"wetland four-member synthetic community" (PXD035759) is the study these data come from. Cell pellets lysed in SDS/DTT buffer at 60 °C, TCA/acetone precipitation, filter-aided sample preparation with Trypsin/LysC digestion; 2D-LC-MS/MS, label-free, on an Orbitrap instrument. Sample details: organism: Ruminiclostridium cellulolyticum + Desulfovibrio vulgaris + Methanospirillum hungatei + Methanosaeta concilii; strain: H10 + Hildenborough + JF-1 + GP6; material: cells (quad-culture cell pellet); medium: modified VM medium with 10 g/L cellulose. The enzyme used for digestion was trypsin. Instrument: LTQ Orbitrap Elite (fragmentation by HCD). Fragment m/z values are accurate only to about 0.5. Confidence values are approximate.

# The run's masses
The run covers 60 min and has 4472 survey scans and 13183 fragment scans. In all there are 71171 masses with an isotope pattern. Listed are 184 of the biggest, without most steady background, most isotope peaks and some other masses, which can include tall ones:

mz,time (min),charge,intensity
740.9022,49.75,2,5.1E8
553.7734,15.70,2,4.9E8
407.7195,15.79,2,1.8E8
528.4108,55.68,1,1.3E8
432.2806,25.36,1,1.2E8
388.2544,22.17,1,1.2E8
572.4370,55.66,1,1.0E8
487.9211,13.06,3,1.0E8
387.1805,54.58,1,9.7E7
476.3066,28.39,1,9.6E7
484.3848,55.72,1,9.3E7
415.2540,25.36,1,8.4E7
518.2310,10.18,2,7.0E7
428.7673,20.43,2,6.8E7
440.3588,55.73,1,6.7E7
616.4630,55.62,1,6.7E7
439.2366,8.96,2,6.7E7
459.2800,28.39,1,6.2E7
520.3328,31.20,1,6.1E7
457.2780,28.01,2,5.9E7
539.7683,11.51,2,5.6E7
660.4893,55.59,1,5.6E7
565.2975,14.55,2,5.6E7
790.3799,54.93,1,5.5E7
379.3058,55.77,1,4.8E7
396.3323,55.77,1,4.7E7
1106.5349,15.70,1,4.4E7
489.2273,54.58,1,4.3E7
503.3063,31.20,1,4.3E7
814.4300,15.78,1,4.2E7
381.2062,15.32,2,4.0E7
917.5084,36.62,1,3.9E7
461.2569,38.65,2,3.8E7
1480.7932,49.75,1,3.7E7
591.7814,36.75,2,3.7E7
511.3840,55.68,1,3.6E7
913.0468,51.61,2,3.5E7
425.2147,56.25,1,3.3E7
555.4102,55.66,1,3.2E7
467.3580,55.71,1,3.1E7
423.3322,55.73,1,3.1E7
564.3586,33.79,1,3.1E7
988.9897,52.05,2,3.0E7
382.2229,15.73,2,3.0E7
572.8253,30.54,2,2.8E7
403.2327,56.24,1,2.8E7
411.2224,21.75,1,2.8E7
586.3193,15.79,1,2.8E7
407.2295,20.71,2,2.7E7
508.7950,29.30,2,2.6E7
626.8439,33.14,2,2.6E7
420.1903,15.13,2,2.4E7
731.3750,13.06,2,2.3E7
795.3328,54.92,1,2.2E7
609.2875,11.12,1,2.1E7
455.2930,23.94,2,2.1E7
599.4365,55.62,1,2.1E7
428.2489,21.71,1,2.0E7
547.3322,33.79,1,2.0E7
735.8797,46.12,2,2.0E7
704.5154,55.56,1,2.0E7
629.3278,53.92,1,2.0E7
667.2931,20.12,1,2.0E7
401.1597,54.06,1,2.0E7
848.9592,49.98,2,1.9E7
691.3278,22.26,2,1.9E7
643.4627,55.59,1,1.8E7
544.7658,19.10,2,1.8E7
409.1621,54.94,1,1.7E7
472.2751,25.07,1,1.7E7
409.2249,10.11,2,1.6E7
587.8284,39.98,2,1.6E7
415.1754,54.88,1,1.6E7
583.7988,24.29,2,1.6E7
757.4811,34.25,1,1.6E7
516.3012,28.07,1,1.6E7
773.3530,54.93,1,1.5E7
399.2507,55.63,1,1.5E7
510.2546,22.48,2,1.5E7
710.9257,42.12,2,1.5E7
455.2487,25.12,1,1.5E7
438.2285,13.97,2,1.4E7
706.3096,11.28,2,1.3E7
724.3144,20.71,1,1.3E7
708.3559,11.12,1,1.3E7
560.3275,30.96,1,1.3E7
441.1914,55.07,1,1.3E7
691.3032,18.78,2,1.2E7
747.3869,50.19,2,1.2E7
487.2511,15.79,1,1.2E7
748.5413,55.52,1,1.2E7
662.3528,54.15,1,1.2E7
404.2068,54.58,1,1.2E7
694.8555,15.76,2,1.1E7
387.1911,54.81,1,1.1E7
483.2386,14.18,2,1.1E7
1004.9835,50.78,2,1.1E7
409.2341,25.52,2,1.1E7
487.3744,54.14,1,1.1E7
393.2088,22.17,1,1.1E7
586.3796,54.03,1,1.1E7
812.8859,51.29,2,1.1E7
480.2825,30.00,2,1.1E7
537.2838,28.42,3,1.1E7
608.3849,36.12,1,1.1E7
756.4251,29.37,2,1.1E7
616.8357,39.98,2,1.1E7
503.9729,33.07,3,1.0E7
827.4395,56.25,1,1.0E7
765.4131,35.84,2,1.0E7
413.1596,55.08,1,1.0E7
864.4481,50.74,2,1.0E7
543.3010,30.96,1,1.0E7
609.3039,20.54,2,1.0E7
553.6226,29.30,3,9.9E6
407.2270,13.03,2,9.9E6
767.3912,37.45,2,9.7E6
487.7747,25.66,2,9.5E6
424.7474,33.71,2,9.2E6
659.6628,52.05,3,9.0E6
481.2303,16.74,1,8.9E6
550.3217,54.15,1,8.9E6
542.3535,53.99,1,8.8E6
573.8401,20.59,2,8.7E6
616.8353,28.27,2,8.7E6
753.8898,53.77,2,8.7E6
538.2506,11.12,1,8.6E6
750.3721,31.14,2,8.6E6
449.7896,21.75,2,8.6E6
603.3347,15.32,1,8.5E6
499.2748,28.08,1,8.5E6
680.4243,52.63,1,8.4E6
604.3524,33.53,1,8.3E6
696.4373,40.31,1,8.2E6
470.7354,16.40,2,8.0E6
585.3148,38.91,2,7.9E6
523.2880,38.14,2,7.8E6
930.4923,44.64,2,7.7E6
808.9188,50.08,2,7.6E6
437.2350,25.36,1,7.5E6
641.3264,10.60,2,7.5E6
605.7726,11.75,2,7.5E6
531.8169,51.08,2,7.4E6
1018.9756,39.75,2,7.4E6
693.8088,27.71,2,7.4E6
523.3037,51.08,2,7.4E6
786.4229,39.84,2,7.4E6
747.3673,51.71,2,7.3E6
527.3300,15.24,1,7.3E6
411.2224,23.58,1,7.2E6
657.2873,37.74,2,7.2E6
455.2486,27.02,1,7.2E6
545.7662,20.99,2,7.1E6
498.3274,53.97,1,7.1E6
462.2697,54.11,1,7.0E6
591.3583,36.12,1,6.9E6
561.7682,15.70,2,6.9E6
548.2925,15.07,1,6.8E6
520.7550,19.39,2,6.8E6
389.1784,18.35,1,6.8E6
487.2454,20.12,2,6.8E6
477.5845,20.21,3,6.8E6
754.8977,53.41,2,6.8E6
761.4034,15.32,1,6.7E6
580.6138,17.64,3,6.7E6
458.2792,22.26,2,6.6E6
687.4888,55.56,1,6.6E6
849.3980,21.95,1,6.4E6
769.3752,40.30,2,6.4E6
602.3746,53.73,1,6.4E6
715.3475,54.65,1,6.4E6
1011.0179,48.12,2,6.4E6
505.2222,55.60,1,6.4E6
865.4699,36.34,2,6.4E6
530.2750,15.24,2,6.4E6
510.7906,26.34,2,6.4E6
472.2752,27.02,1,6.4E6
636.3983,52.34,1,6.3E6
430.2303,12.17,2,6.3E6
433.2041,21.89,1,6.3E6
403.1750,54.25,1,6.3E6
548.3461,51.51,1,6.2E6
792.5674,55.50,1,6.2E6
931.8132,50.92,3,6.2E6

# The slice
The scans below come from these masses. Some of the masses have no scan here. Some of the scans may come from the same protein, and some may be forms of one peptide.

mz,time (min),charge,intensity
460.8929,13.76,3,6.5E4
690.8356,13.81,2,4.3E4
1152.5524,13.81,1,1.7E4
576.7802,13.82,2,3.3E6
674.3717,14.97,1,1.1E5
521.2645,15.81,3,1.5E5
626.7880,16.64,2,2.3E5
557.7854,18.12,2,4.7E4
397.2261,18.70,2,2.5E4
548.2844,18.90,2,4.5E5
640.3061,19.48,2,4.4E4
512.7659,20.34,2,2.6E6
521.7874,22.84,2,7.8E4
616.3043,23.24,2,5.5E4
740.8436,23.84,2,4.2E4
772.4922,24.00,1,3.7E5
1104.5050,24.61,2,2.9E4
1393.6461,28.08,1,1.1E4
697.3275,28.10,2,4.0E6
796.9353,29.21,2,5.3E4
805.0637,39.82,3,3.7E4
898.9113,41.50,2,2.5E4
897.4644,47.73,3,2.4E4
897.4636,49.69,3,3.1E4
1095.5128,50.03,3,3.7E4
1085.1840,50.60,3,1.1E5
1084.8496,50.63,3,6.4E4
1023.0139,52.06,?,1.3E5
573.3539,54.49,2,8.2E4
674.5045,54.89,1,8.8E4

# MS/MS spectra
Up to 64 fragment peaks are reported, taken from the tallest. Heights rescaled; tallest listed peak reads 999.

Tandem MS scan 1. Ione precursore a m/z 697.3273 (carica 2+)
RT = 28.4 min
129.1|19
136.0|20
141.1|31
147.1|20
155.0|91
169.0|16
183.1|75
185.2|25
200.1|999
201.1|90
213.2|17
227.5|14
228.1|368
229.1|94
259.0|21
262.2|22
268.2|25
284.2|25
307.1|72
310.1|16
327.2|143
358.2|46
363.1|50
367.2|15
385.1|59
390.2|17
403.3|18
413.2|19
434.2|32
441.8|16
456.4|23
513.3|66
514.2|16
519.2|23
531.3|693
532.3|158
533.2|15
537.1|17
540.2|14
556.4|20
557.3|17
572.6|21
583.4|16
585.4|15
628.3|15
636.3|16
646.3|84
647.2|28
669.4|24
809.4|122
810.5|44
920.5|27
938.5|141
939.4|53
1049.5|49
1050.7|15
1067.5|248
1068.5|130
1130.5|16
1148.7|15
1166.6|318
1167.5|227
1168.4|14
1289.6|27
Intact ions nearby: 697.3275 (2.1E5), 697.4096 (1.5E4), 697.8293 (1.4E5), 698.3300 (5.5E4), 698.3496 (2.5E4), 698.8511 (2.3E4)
Assignment: NIVEEYDPATDK
Probability: 0.99
From: Kelch repeat protein (Ccel_0108, B8I4E2)
Assignments:
ion	m/z
imm Y	136.0
y1	147.1
a2	200.1
b2	228.1
y2	262.2
b3	327.2
y3	363.1
y4	434.2
b4	456.4
y5-H2O	513.3
y5	531.3
y5 M+1	532.3
y6	646.3
y6 M+1	647.2
y7	809.4
y7 M+1	810.5
y8-H2O	920.5
y8	938.5
y8 M+1	939.4
y9-H2O	1049.5
y9	1067.5
y9 M+1	1068.5
y10	1166.6
y10 M+1	1167.5

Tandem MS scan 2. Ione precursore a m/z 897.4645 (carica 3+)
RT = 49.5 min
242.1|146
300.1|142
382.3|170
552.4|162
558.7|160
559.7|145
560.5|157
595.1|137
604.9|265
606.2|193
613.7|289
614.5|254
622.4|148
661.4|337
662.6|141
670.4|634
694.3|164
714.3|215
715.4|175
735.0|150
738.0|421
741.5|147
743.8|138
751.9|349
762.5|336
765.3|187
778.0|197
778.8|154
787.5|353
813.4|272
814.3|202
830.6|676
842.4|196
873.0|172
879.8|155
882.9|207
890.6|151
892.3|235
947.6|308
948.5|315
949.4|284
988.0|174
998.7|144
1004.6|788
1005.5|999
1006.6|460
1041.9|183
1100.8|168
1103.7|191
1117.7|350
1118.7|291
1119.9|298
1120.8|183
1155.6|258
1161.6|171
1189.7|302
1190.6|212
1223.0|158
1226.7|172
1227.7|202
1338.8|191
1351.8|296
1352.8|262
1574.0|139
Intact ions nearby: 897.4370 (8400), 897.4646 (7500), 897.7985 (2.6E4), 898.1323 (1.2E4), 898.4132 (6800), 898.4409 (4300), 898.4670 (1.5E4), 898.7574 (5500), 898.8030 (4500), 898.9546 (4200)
Assignment: YNHEAVVLN(deam)GQIYAIGGQTTGAATLK
Probability: 0.85
Could also be: YN(deam)HEAVVLNGQIYAIGGQTTGAATLK (confidence 0.05); YNHEAVVLNGQ(deam)IYAIGGQTTGAATLK (confidence 0.05)
These differ only in where the modification sits.
From: Kelch repeat protein (Ccel_0108, B8I4E2)
Assignments (first sequence):
ion	m/z
y6	560.5
y13++	595.1
y7	661.4
y7 M+1	662.6
b12++	670.4
b6	714.3
b13++	751.9
y8	762.5
b14++	787.5
b7	813.4
y18++	882.9
y9	890.6
y10	947.6
y11	1004.6
y12	1117.7
y12 M+1	1118.7
b11	1226.7
y14	1351.8
y14 M+1	1352.8

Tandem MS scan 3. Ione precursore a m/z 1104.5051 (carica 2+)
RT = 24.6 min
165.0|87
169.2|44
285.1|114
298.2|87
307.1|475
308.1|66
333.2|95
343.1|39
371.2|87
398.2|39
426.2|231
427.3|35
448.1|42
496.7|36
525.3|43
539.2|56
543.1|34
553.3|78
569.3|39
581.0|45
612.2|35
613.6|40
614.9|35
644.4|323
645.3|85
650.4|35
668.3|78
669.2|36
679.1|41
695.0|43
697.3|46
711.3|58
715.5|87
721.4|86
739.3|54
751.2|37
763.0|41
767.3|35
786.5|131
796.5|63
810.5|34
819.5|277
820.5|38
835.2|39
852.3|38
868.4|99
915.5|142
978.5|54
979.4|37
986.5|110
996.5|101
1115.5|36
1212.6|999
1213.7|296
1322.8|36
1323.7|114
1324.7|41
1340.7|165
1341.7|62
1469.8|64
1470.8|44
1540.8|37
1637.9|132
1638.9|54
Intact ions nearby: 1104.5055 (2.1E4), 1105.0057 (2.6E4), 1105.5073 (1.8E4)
Assignment: S(-h2o)ISDGEPAEQPEAEAAPVDASR
Probability: 0.30
Could also be: SISD(-h2o)GEPAEQPEAEAAPVDASR (confidence 0.25); SISDGE(-h2o)PAEQPEAEAAPVDASR (confidence 0.20); SIS(-h2o)DGEPAEQPEAEAAPVDASR (confidence 0.10)
These differ only in where the modification sits.
From: Transcriptional regulator, putative (DVU_3080, Q726M6, Nitratidesulfovibrio vulgaris)
Assignments (first sequence):
ion	m/z
y3	333.2
b6-H2O	553.3
y6	644.4
y6 M+1	645.3
b7-H2O	650.4
b7	668.3
b7 M+1	669.2
a8	711.3
y7	715.5
b8-H2O	721.4
b8	739.3
y8	786.5
y16-H2O++	810.5
y16++	819.5
b9	868.4
y9	915.5
b10-H2O	978.5
y10	986.5
b10	996.5
y11	1115.5
y12	1212.6
y12 M+1	1213.7
y13-NH3	1323.7
y13-NH3 M+1	1324.7
y13	1340.7
y13 M+1	1341.7
y14	1469.8
y14 M+1	1470.8
y15	1540.8
y16	1637.9
y16 M+1	1638.9

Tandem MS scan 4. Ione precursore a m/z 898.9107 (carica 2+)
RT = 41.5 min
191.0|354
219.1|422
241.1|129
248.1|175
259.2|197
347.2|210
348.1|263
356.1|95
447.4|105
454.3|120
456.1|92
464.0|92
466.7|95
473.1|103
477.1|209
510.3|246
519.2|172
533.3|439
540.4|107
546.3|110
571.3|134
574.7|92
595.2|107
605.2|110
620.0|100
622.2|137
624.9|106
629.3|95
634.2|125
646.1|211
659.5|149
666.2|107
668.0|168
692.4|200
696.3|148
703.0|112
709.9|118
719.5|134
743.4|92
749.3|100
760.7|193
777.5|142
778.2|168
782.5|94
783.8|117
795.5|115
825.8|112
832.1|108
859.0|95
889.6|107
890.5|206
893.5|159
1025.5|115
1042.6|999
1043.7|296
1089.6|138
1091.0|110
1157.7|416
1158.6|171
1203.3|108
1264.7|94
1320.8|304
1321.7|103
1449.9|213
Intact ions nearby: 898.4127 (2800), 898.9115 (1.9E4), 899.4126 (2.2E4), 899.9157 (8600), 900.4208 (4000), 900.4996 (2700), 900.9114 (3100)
Assignment: SMEEYDPANNIWVTK
Probability: 0.99
From: Kelch repeat protein (Ccel_0108, B8I4E2)
Assignments:
ion	m/z
a2	191.0
b2	219.1
y2	248.1
y3	347.2
b3	348.1
b4	477.1
y4	533.3
b5-H2O	622.2
y6-NH3	743.4
y9-NH3	1025.5
y9	1042.6
y9 M+1	1043.7
y10	1157.7
y10 M+1	1158.6
b11	1264.7
y11	1320.8
y11 M+1	1321.7

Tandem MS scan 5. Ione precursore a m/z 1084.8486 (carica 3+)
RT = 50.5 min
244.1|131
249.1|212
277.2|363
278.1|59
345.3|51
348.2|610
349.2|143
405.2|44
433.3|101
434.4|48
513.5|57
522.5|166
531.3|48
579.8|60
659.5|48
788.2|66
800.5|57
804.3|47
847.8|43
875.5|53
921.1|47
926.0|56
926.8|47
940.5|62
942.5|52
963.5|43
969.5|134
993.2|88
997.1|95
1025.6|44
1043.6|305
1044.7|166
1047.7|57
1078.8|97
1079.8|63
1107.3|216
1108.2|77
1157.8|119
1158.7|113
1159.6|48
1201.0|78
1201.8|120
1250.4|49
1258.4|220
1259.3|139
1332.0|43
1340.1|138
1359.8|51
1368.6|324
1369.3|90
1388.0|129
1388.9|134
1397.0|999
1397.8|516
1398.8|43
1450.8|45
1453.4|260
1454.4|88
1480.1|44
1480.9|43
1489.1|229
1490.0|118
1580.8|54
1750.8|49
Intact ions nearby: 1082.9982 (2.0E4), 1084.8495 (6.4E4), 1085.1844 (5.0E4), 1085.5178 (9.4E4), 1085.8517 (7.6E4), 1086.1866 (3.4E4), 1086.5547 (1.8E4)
Assignment: IYAIGGYNSTGYLNSVEEYDPATDKWTPK
Probability: 0.99
From: Kelch repeat protein (Ccel_0108, B8I4E2)
Assignments:
ion	m/z
y2	244.1
a2	249.1
b2	277.2
y3	345.3
b3	348.2
a4	433.3
y9++	522.5
y4	531.3
y10++	579.8
y5	659.5
b15++	788.2
y7	875.5
y16++	940.5
y26+++	969.5
y27+++	993.2
y17++	997.1
y9-H2O	1025.6
y9	1043.6
y9 M+1	1044.7
y18++	1078.8
y19++	1107.3
y20++	1157.8
y21++	1201.0
y22++	1258.4
y23++	1340.1
y24++	1368.6
y25-H2O++ or y25-NH3++	1388.0
y25++	1397.0
y12	1450.8
y26++	1453.4
y27++	1489.1

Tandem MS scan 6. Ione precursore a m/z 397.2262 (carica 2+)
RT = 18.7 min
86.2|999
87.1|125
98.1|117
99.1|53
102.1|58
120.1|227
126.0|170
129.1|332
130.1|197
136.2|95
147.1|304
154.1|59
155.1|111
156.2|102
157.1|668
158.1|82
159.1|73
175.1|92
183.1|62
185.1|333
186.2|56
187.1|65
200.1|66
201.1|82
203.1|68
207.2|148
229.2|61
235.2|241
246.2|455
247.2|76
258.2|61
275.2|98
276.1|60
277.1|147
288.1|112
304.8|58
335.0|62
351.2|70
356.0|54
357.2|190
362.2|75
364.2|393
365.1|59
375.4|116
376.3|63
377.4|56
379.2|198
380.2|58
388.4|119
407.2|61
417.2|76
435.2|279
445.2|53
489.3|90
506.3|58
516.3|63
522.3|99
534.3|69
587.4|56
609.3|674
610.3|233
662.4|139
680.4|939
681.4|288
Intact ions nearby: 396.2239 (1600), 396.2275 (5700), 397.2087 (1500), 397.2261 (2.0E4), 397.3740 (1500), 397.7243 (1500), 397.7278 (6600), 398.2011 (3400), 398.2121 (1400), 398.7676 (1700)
Assignment: IASFEVK
Probability: 0.99
From: Kelch repeat protein (Ccel_0108, B8I4E2)
Assignments:
ion	m/z
imm F	120.1
y1-H2O	129.1
y1	147.1
a2	157.1
b2	185.1
y2-NH3	229.2
y2	246.2
y3-H2O	357.2
y3	375.4
precursor-H2O++	388.4
y4	522.3
y5	609.3
y5 M+1	610.3
y6-H2O	662.4
y6	680.4
y6 M+1	681.4

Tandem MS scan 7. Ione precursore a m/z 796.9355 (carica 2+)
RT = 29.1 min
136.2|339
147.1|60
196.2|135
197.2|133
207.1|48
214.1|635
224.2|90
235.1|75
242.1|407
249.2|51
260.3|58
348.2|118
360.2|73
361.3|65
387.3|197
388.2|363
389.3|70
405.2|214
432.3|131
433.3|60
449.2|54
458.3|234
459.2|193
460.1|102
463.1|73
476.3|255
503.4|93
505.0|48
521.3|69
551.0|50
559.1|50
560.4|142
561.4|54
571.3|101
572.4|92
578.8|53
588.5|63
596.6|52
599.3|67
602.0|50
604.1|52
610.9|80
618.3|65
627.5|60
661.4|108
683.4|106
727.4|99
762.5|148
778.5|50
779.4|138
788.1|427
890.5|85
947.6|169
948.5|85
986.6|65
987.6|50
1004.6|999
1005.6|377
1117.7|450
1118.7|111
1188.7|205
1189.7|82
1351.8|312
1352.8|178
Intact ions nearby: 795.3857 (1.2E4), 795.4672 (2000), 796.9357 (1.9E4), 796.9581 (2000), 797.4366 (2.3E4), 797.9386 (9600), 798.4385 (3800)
Compared with scan 2, this peptide measures about 1097.52 Da lighter. Recurring here: scan 2's y6, y7, y8, y9, y10, y11, y12 and y14.
Assignment: QIYAIGGQTTGAATLK
Probability: 0.99
From: Kelch repeat protein (Ccel_0108, B8I4E2)
Assignments:
ion	m/z
imm Y	136.2
y1	147.1
a2	214.1
b2-H2O	224.2
b2	242.1
y2	260.3
y3	361.3
b3-H2O	387.3
b3-NH3	388.2
b3-NH3 M+1	389.3
b3	405.2
y4	432.3
b4-H2O	458.3
b4	476.3
y5	503.4
y6	560.4
b5-H2O	571.3
a6	618.3
y7	661.4
y8	762.5
precursor-H2O++	788.1
y9	890.5
y10	947.6
y10 M+1	948.5
y11-H2O	986.6
y11	1004.6
y11 M+1	1005.6
y12	1117.7
y12 M+1	1118.7
y13	1188.7
y13 M+1	1189.7
y14	1351.8
y14 M+1	1352.8

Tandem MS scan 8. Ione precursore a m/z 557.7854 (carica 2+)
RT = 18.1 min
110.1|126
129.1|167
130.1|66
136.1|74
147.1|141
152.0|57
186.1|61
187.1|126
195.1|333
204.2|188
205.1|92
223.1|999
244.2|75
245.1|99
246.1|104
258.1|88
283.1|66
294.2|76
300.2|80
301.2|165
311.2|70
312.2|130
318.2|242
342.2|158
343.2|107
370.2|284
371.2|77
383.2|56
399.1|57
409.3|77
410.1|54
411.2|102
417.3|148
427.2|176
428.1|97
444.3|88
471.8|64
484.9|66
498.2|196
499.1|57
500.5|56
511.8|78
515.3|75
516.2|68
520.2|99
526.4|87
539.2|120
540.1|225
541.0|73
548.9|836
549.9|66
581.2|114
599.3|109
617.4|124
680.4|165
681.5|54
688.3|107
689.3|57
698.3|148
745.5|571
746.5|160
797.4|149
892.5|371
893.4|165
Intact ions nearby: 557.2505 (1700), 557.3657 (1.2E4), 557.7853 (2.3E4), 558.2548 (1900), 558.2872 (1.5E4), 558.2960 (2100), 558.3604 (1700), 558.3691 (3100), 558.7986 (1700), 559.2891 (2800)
Assignment: (fo)-GHFGATVVNGK
Probability: 0.90
From: Kelch repeat protein (Ccel_0108, B8I4E2)
Assignments:
ion	m/z
imm H	110.1
y1-H2O	129.1
y1	147.1
y2-H2O	186.1
y2-NH3	187.1
a2	195.1
y2	204.2
b2	223.1
y3-H2O or b6++	300.2
y3-NH3	301.2
y3	318.2
a3	342.2
b3	370.2
b3 M+1	371.2
b4-H2O	409.3
y4	417.3
b4	427.2
b5	498.2
b5 M+1	499.1
y10++	515.3
precursor-H2O++	548.9
b6-H2O	581.2
b6	599.3
y6	617.4
b7-H2O	680.4
b7-H2O M+1	681.5
y7	688.3
y7 M+1	689.3
b7	698.3
y8	745.5
y8 M+1	746.5
b8	797.4
y9	892.5

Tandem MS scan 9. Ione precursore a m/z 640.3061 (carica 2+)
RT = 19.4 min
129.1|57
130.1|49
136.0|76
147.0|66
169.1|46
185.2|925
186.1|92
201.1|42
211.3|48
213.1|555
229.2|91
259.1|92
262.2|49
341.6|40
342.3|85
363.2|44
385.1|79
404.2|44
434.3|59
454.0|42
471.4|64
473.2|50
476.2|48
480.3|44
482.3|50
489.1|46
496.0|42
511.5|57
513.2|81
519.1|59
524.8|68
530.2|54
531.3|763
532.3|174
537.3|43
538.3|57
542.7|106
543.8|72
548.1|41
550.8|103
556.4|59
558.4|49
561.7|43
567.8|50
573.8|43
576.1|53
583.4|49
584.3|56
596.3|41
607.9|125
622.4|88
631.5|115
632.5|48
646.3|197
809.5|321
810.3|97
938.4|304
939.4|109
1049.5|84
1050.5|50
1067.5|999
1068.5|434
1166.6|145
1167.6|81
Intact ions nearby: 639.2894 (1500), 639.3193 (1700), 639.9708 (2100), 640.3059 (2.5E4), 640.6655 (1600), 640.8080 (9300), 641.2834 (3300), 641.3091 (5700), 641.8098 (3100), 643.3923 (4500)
Compared with scan 1, the neutral mass is about 114.04 Da lighter. Recurring here: that scan's y3, y4, y5, y6, y7, y8, y9 and y10. Shifted by that mass: that scan's b3 to 213.1 (b2 here), b4 to 342.3 (b3 here).
Assignment: IVEEYDPATDK
Probability: 0.99
From: Kelch repeat protein (Ccel_0108, B8I4E2)
Assignments:
ion	m/z
y1-H2O	129.1
imm Y	136.0
y1	147.0
a2	185.2
b2	213.1
y2	262.2
b3	342.3
y3	363.2
y4	434.3
b4	471.4
y5	531.3
y5 M+1	532.3
precursor-H2O++	631.5
y6	646.3
y7	809.5
y7 M+1	810.3
y8	938.4
y8 M+1	939.4
y9-H2O	1049.5
y9	1067.5
y9 M+1	1068.5
y10	1166.6
y10 M+1	1167.6

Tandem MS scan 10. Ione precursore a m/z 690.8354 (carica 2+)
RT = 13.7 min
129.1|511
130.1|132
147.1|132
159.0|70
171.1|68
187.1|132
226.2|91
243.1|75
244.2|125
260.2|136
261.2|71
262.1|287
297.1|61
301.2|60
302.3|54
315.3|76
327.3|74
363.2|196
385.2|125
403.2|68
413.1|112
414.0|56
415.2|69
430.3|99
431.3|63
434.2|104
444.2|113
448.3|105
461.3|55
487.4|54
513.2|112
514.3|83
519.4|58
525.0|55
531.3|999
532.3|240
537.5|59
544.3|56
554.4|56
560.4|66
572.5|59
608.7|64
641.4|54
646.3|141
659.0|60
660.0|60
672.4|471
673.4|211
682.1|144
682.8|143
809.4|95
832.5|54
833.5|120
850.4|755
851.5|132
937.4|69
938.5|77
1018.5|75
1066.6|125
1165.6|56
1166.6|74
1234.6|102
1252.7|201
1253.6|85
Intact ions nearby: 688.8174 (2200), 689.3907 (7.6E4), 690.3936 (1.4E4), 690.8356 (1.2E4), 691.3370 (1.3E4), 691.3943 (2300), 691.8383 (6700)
Assignment: KSVEQYDPATDK
Probability: 0.99
From: Kelch repeat protein (Ccel_0108, B8I4E2)
Assignments:
ion	m/z
y1-H2O	129.1
y1	147.1
y2-H2O	244.2
y2	262.1
b3-H2O	297.1
b3	315.3
y3	363.2
y4	434.2
b4	444.2
y5-H2O	513.2
y5	531.3
y5 M+1	532.3
a5	544.3
b5-H2O	554.4
y6	646.3
precursor-H2O++	682.1
y7	809.4
b7-H2O	832.5
b7	850.4
b7 M+1	851.5
y8	937.4
b9	1018.5
y9	1066.6
y10	1165.6
b11	1234.6
y11	1252.7
y11 M+1	1253.6

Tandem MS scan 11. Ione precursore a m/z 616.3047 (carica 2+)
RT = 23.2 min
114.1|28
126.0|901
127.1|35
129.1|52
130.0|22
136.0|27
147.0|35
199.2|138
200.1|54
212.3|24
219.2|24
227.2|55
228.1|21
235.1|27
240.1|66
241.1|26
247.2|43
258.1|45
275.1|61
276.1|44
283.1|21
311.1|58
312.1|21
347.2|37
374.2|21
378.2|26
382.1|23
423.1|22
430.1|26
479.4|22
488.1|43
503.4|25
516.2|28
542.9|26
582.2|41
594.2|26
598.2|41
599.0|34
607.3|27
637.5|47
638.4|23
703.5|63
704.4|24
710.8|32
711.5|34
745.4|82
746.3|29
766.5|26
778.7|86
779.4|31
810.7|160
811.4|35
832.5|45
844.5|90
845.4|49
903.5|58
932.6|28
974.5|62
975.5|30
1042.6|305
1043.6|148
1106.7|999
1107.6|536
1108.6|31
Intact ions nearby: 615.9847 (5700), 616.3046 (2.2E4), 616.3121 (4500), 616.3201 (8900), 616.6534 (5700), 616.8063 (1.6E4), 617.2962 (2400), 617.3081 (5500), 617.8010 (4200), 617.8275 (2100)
Assignment: unassigned

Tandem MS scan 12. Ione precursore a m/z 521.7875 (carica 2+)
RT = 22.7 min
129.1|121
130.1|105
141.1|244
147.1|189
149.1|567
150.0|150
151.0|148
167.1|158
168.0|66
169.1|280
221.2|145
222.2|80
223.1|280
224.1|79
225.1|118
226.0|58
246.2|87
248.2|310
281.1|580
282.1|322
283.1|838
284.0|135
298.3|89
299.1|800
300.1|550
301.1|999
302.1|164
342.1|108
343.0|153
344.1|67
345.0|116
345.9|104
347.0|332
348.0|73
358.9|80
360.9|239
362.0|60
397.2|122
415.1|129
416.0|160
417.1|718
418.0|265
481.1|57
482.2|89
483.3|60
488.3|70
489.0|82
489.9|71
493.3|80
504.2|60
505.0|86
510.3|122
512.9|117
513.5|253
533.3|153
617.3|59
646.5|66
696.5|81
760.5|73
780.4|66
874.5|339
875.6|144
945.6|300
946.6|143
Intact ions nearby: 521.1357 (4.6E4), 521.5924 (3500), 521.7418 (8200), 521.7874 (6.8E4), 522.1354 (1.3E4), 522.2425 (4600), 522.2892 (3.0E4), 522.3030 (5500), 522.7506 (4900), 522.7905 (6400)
Compared with scan 4, this peptide measures about 754.25 Da lighter. The peaks in common include that scan's y2 and y4. Moved by the same mass: that scan's b11 to 510.3 (b5 here).
Assignment: PANNIWVTK
Probability: 0.99
From: Kelch repeat protein (Ccel_0108, B8I4E2)
Assignments:
ion	m/z
y1-H2O	129.1
a2	141.1
y1	147.1
b2	169.1
y2	248.2
b3	283.1
b4	397.2
b5-NH3	493.3
b5	510.3
precursor-H2O++	512.9
y4	533.3
y5	646.5
y6	760.5
y7	874.5
y7 M+1	875.6
y8	945.6
y8 M+1	946.6

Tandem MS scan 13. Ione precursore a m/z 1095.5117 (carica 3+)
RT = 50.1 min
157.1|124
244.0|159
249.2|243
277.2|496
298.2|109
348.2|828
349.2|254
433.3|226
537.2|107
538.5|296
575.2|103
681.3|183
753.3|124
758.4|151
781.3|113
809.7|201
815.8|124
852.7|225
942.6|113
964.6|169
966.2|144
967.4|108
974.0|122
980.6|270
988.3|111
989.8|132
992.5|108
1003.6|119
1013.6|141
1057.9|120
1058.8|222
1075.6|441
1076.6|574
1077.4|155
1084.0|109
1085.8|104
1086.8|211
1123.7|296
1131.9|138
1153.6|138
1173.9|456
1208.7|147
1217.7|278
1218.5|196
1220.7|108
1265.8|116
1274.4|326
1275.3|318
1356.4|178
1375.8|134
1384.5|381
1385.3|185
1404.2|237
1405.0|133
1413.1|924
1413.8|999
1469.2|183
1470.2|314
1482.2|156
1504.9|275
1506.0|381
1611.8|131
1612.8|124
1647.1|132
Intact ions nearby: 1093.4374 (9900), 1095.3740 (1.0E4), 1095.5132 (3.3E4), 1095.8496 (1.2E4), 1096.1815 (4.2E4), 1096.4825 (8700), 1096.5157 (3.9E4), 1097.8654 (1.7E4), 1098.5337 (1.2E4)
Assignment: IYAIGGYNSTGYLNSVEEYDPATDKW(diox)TPK
Probability: 0.35
From: Kelch repeat protein (Ccel_0108, B8I4E2), if the peptide is right
Assignments:
ion	m/z
y2	244.0
a2	249.2
b2	277.2
b3	348.2
a4	433.3
y9++	538.5
b6	575.2
y27+++	1003.6
y9	1075.6
y20++	1173.9
y22++	1274.4
y24++	1384.5
y25++	1413.1
y26++	1469.2
y27++	1504.9
y13	1611.8
y13 M+1	1612.8

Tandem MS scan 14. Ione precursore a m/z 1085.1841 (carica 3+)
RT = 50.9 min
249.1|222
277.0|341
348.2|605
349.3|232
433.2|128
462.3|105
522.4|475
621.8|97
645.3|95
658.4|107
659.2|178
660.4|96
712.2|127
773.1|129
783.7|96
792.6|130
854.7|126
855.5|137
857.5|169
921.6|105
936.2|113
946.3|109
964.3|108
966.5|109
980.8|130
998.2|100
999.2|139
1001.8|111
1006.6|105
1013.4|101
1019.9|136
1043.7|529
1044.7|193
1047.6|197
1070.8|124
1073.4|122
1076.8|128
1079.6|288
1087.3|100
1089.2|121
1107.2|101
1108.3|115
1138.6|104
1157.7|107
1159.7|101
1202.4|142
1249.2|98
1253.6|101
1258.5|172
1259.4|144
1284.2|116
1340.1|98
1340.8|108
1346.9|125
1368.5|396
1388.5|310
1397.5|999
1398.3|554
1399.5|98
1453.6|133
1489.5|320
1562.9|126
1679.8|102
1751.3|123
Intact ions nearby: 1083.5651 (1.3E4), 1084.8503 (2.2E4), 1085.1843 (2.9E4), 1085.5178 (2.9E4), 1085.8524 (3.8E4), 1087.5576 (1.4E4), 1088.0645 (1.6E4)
Assignment: IYAIGGYNSTGYLNSVEEYDPATDKWTPK isolated at M+1
Probability: 0.70
Could also be: IYAIGGYNSTGYLN(deam)SVEEYDPATDKWTPK (confidence 0.10); IYAIGGYN(deam)STGYLNSVEEYDPATDKWTPK (confidence 0.10)
Deamidation and a 13C precursor both add about 1 Da.
From: Kelch repeat protein (Ccel_0108, B8I4E2)
Assignments (first sequence):
ion	m/z
a2	249.1
b2	277.0
b3	348.2
a4	433.2
y9++	522.4
y5	659.2
y5 M+1	660.4
y7-H2O	857.5
y8	946.3
b18++	966.5
y9	1043.7
y9 M+1	1044.7
b11-H2O	1079.6
y19++	1107.2
y20++	1157.7
y22-H2O++	1249.2
y22++	1258.5
y23++	1340.1
y24++	1368.5
y26++	1453.6

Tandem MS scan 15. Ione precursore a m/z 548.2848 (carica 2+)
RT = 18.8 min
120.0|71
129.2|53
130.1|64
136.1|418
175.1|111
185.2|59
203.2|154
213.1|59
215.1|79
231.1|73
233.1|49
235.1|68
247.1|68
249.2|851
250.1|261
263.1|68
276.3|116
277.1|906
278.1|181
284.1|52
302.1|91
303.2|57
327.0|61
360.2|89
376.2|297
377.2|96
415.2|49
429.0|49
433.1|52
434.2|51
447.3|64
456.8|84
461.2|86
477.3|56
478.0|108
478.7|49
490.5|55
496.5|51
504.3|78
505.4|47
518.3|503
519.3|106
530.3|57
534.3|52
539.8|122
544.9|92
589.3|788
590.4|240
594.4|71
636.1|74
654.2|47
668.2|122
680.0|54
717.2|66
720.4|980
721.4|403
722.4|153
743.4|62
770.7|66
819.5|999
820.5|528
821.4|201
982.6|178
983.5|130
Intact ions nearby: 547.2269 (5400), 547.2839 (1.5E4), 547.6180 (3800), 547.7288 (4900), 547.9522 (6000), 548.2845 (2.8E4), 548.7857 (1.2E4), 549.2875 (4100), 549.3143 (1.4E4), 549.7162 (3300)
Assignment: IYVMAGANTR
Probability: 0.99
From: Kelch repeat protein (Ccel_0108, B8I4E2)
Assignments:
ion	m/z
imm Y	136.1
y1	175.1
a2	249.2
y2	276.3
b2	277.1
b3	376.2
b3 M+1	377.2
y4	461.2
y5	518.3
y5 M+1	519.3
y6	589.3
y6 M+1	590.4
y7	720.4
y7 M+1	721.4
y8	819.5
y9	982.6
y9 M+1	983.5

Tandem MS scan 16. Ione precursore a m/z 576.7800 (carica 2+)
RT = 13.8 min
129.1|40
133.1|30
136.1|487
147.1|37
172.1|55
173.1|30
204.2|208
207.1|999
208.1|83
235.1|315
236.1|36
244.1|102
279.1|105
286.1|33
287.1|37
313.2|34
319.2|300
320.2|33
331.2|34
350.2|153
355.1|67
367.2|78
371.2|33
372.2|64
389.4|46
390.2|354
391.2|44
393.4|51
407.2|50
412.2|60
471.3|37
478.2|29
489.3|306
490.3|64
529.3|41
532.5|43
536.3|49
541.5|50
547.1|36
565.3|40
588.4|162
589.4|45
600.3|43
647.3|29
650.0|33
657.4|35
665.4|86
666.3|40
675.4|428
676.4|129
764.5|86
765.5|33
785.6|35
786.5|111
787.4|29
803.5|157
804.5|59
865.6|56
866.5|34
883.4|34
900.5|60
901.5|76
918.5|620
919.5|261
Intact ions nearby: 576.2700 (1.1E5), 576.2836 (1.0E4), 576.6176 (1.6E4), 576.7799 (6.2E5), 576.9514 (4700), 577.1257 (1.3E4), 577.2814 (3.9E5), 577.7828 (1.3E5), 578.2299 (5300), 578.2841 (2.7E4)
Assignment: AYDQSVVAN(deam)GK
Probability: 0.99
From: Kelch repeat protein (Ccel_0108, B8I4E2)
Assignments:
ion	m/z
y1-H2O	129.1
imm Y	136.1
y1	147.1
y2	204.2
a2	207.1
b2	235.1
y3	319.2
b3	350.2
y4-H2O	372.2
y4	390.2
y4 M+1	391.2
y5-H2O	471.3
b4	478.2
y5	489.3
y5 M+1	490.3
b5	565.3
y6	588.4
y6 M+1	589.4
b6-NH3	647.3
y7-H2O	657.4
y7	675.4
y7 M+1	676.4
y8-NH3	786.5
y8-NH3 M+1	787.4
y8	803.5
y8 M+1	804.5
y9-H2O	900.5
y9-NH3	901.5
y9	918.5
y9 M+1	919.5

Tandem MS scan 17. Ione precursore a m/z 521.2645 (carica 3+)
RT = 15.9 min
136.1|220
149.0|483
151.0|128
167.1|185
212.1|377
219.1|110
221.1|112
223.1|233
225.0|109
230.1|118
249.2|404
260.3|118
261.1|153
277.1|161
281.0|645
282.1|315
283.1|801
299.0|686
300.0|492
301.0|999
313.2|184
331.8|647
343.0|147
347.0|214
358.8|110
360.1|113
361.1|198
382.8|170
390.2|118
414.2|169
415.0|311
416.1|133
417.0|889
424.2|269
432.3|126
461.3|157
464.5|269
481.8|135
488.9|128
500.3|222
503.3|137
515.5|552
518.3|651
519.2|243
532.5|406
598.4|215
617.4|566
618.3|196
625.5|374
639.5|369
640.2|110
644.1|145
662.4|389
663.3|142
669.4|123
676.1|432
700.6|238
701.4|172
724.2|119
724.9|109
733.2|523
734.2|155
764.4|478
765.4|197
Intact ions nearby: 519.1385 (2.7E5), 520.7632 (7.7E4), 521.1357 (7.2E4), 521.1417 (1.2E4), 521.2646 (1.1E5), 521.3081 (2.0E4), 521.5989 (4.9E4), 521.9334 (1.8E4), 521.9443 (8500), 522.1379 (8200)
Assignment: PNTWTTKAPM(ox)ATAR
Probability: 0.99
From: Kelch repeat protein (Ccel_0108, B8I4E2)
Assignments:
ion	m/z
b2	212.1
b3	313.2
y3	347.0
y9++	481.8
precursor-H2O+++	515.5
y10++	532.5
y11++	625.5
y6	662.4
y6 M+1	663.3
y12++	676.1
y13++ or y7	733.2

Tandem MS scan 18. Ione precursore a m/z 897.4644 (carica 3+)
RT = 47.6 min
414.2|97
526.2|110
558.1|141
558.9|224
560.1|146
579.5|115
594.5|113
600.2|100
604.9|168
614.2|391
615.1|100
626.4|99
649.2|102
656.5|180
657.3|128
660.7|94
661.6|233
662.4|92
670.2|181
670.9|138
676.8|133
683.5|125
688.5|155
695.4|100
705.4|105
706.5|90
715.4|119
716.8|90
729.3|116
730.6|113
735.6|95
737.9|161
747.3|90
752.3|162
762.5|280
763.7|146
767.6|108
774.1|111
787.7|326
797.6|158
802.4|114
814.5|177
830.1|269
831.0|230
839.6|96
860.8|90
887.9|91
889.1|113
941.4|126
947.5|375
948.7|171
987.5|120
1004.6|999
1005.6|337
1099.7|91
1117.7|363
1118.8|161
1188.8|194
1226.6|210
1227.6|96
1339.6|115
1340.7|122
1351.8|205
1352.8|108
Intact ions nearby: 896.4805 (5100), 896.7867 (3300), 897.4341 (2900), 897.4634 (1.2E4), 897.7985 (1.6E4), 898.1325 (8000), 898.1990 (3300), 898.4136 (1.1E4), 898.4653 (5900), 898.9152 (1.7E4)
Same precursor as scan 2, but 2 min earlier. A modification may sit on another residue here, which would move the fragments between the two sites. The peaks in common include scan 2's b11, b13++, b14++, y8, y10, y11, y12 and y14.
Assignment: YN(deam)HEAVVLNGQIYAIGGQTTGAATLK
Probability: 0.50
Could also be: YNHEAVVLN(deam)GQIYAIGGQTTGAATLK (confidence 0.25)
These differ only in where the modification sits.
From: Kelch repeat protein (Ccel_0108, B8I4E2), if the peptide is right
Assignments (first sequence):
ion	m/z
b11++	614.2
y14++	676.8
b6	715.4
b13++	752.3
y8	762.5
b14++	787.7
b7	814.5
y10	947.5
y11	1004.6
y11 M+1	1005.6
y12-H2O	1099.7
y12	1117.7
y12 M+1	1118.8
y13	1188.8
b11	1226.6
b11 M+1	1227.6
y14	1351.8
y14 M+1	1352.8

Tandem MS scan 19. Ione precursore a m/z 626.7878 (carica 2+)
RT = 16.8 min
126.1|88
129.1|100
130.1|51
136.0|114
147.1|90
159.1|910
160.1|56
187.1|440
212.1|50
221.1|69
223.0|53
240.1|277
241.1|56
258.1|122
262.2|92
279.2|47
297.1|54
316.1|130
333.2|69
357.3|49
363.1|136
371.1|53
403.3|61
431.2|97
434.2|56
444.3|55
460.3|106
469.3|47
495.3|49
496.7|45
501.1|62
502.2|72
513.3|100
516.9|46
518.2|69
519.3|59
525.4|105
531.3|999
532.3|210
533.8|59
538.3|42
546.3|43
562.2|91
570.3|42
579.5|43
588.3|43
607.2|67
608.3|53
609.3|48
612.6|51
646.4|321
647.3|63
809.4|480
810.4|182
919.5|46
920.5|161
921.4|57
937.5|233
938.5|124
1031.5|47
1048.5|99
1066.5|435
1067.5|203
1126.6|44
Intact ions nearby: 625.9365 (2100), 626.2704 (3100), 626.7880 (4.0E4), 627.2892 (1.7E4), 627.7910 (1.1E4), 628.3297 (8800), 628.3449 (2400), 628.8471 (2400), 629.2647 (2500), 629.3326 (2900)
Against scan 10, this peptide measures about 128.10 Da lighter. Shared peaks include scan 10's y2, y3, y4, y5, y6, y7, y8 and y9. Shifted by that mass: scan 10's b3 to 187.1 (b2 here), b4 to 316.1 (b3 here).
Assignment: SVEQYDPATDK
Probability: 0.99
From: Kelch repeat protein (Ccel_0108, B8I4E2)
Assignments:
ion	m/z
y1-H2O	129.1
imm Y	136.0
y1	147.1
a2	159.1
b2	187.1
y2	262.2
b3	316.1
y3	363.1
y4	434.2
b4	444.3
y8-H2O++	460.3
y8++	469.3
y5-H2O	513.3
y5	531.3
y5 M+1	532.3
y9++	533.8
b5	607.2
y6	646.4
y6 M+1	647.3
y7	809.4
y7 M+1	810.4
y8-H2O	919.5
y8-NH3	920.5
y8-NH3 M+1	921.4
y8	937.5
y8 M+1	938.5
y9-H2O	1048.5
y9	1066.5
y9 M+1	1067.5

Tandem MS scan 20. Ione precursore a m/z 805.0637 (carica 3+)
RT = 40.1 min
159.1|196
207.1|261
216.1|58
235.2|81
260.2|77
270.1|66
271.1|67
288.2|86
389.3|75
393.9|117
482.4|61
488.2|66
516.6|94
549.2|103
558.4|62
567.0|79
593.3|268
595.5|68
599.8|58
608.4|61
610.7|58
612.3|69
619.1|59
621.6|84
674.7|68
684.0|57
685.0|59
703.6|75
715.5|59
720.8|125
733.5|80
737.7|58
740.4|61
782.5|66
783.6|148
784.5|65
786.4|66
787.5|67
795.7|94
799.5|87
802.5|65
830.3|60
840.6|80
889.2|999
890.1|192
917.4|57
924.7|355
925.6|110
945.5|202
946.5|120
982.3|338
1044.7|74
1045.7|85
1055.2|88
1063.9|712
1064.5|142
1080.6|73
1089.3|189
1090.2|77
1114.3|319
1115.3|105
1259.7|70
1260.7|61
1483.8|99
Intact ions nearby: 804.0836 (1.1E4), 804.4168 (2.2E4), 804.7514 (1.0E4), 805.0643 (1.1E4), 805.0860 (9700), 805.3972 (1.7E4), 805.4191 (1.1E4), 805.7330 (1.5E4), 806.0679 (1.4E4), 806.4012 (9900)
Assignment: WTYDAPLTTGRAYDQSVVANGK
Probability: 0.99
From: Kelch repeat protein (Ccel_0108, B8I4E2)
Assignments:
ion	m/z
imm W	159.1
a2	260.2
b2-H2O	270.1
b2	288.2
y4	389.3
y5	488.2
y17+++	593.3
y14++	733.5
y8	802.5
y16++	840.6
y17++	889.2
y9	917.4
y18++	924.7
y19++	982.3
y20++	1063.9
y10	1080.6
y21++	1114.3

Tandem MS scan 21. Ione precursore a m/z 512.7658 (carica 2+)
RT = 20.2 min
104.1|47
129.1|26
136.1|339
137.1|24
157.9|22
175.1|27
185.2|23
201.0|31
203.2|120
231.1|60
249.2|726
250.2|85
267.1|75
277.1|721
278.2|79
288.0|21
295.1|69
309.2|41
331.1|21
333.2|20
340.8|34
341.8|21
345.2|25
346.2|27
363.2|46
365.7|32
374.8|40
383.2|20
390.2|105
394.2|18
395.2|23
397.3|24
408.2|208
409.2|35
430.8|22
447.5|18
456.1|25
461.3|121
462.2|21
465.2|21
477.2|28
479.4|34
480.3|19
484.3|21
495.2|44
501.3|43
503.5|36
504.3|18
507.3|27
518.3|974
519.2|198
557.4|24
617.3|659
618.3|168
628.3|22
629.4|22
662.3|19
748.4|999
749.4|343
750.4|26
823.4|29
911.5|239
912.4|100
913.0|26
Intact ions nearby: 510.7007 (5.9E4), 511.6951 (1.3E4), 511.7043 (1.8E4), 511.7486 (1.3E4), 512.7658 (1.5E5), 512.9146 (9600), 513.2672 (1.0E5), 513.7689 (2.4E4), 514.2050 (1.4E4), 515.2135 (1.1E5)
Assignment: IYMVGAGTGR
Probability: 0.99
From: Kelch repeat protein (Ccel_0108, B8I4E2)
Assignments:
ion	m/z
imm M	104.1
imm Y	136.1
y1	175.1
y5++	231.1
a2	249.2
b2	277.1
y7++	309.2
y3	333.2
y8++	374.8
y4 or b3-H2O	390.2
b3	408.2
b3 M+1	409.2
y5	461.3
y5 M+1	462.2
a4	479.4
y6-NH3	501.3
b4	507.3
y6	518.3
y6 M+1	519.2
y7	617.3
y7 M+1	618.3
y8	748.4
y8 M+1	749.4
y9	911.5
y9 M+1	912.4

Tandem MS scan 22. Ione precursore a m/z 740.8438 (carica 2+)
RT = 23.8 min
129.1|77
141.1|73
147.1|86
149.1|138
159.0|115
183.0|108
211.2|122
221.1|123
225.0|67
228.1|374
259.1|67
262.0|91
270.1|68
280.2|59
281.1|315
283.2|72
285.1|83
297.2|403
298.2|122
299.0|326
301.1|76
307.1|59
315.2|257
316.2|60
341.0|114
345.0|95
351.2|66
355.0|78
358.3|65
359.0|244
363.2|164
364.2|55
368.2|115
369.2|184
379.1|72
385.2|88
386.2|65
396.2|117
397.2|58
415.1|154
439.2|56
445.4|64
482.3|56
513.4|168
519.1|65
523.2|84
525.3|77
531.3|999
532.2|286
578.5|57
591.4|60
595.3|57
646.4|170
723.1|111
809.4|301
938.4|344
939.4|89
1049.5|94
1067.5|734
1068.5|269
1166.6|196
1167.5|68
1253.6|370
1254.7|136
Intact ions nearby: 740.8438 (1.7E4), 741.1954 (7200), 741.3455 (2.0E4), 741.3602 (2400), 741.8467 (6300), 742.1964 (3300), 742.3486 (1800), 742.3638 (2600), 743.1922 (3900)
Assignment: LNSVEEYDPATDK
Probability: 0.99
From: Kelch repeat protein (Ccel_0108, B8I4E2)
Assignments:
ion	m/z
y1-H2O	129.1
y1	147.1
b2-NH3	211.2
b2	228.1
y2	262.0
b3-H2O	297.2
b3	315.2
y3	363.2
y3 M+1	364.2
b4-H2O	396.2
y5-H2O	513.4
y5	531.3
y5 M+1	532.2
y6	646.4
y7	809.4
y8	938.4
y8 M+1	939.4
y9-H2O	1049.5
y9	1067.5
y9 M+1	1068.5
y10	1166.6
y10 M+1	1167.5
y11	1253.6
y11 M+1	1254.7

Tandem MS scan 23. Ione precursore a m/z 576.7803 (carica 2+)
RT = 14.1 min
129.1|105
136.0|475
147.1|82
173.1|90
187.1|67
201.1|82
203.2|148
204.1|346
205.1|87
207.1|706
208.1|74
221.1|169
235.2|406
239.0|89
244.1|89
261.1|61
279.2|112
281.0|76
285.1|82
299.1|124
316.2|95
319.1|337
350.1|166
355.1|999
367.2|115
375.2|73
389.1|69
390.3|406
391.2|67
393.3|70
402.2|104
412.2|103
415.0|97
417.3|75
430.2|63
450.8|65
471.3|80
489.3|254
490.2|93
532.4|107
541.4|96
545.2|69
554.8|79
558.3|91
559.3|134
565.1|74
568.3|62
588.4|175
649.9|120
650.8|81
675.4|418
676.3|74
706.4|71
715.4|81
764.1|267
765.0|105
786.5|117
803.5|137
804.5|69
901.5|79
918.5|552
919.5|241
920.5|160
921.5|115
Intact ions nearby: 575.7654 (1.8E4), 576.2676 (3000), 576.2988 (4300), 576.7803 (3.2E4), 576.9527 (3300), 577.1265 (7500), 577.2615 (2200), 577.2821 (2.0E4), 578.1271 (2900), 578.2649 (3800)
The same precursor as scan 16 and at about the same time. Recurring here: that scan's y2, y3, y4, y5, y6, y7, y8 and y9.
Assignment: AYDQSVVAN(deam)GK
Probability: 0.98
From: Kelch repeat protein (Ccel_0108, B8I4E2)
Assignments:
ion	m/z
y1-H2O	129.1
imm Y	136.0
y1	147.1
y2-NH3	187.1
y2	204.1
a2	207.1
b2	235.2
y3	319.1
b3	350.1
y4	390.3
y4 M+1	391.2
y8-H2O++	393.3
y8++	402.2
y9-H2O++	450.8
y5-H2O	471.3
y5	489.3
y5 M+1	490.2
y10++	541.4
b5	565.1
y6	588.4
y7	675.4
y7 M+1	676.3
y8-NH3	786.5
y8	803.5
y8 M+1	804.5
y9-NH3	901.5
y9	918.5
y9 M+1	919.5

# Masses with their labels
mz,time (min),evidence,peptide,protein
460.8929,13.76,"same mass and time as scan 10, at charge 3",KSVEQYDPATDK,Kelch repeat protein (B8I4E2)
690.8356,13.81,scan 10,KSVEQYDPATDK,Kelch repeat protein (B8I4E2)
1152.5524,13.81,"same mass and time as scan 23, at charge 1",AYDQSVVAN(deam)GK,Kelch repeat protein (B8I4E2)
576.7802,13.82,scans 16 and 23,AYDQSVVAN(deam)GK,Kelch repeat protein (B8I4E2)
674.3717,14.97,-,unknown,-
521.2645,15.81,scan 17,PNTWTTKAPM(ox)ATAR,Kelch repeat protein (B8I4E2)
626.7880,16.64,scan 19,SVEQYDPATDK,Kelch repeat protein (B8I4E2)
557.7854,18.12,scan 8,(fo)-GHFGATVVNGK,Kelch repeat protein (B8I4E2)
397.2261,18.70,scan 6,IASFEVK,Kelch repeat protein (B8I4E2)
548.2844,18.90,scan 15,IYVMAGANTR,Kelch repeat protein (B8I4E2)
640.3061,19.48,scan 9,IVEEYDPATDK,Kelch repeat protein (B8I4E2)
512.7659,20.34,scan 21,IYMVGAGTGR,Kelch repeat protein (B8I4E2)
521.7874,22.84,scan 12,PANNIWVTK,Kelch repeat protein (B8I4E2)
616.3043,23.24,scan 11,unknown,-
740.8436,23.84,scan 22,LNSVEEYDPATDK,Kelch repeat protein (B8I4E2)
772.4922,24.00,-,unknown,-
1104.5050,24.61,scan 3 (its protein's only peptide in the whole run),S(-h2o)ISDGEPAEQPEAEAAPVDASR (site uncertain),"Transcriptional regulator, putative (Q726M6) (rests on one peptide)"
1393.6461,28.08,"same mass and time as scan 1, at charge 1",NIVEEYDPATDK,Kelch repeat protein (B8I4E2)
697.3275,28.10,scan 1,NIVEEYDPATDK,Kelch repeat protein (B8I4E2)
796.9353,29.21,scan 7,QIYAIGGQTTGAATLK,Kelch repeat protein (B8I4E2)
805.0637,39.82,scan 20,WTYDAPLTTGRAYDQSVVANGK,Kelch repeat protein (B8I4E2)
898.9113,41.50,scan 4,SMEEYDPANNIWVTK,Kelch repeat protein (B8I4E2)
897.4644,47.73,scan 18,YN(deam)HEAVVLNGQIYAIGGQTTGAATLK (uncertain),"Kelch repeat protein (B8I4E2), if the peptide is right"
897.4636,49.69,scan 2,YNHEAVVLN(deam)GQIYAIGGQTTGAATLK (site uncertain),Kelch repeat protein (B8I4E2)
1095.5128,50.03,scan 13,IYAIGGYNSTGYLNSVEEYDPATDKW(diox)TPK (only a guess),"Kelch repeat protein (B8I4E2), if the peptide is right"
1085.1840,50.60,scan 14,IYAIGGYNSTGYLNSVEEYDPATDKWTPK isolated at M+1 (uncertain),Kelch repeat protein (B8I4E2)
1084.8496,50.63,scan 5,IYAIGGYNSTGYLNSVEEYDPATDKWTPK,Kelch repeat protein (B8I4E2)
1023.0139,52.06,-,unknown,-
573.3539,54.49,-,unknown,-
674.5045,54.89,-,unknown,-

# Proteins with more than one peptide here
- Scans 1, 2, 4, 5, 6, 7, 8, 9, 10, 12, 14, 15, 16, 17, 19, 20, 21, 22 and 23: 17 peptides of Kelch repeat protein (Ccel_0108, B8I4E2). These scans cover residues 31-81, 141-151, 162-176, 195-223, 242-251, 290-333 and 435-441 of its 445 residues. Scans 13 and 18 may belong here too.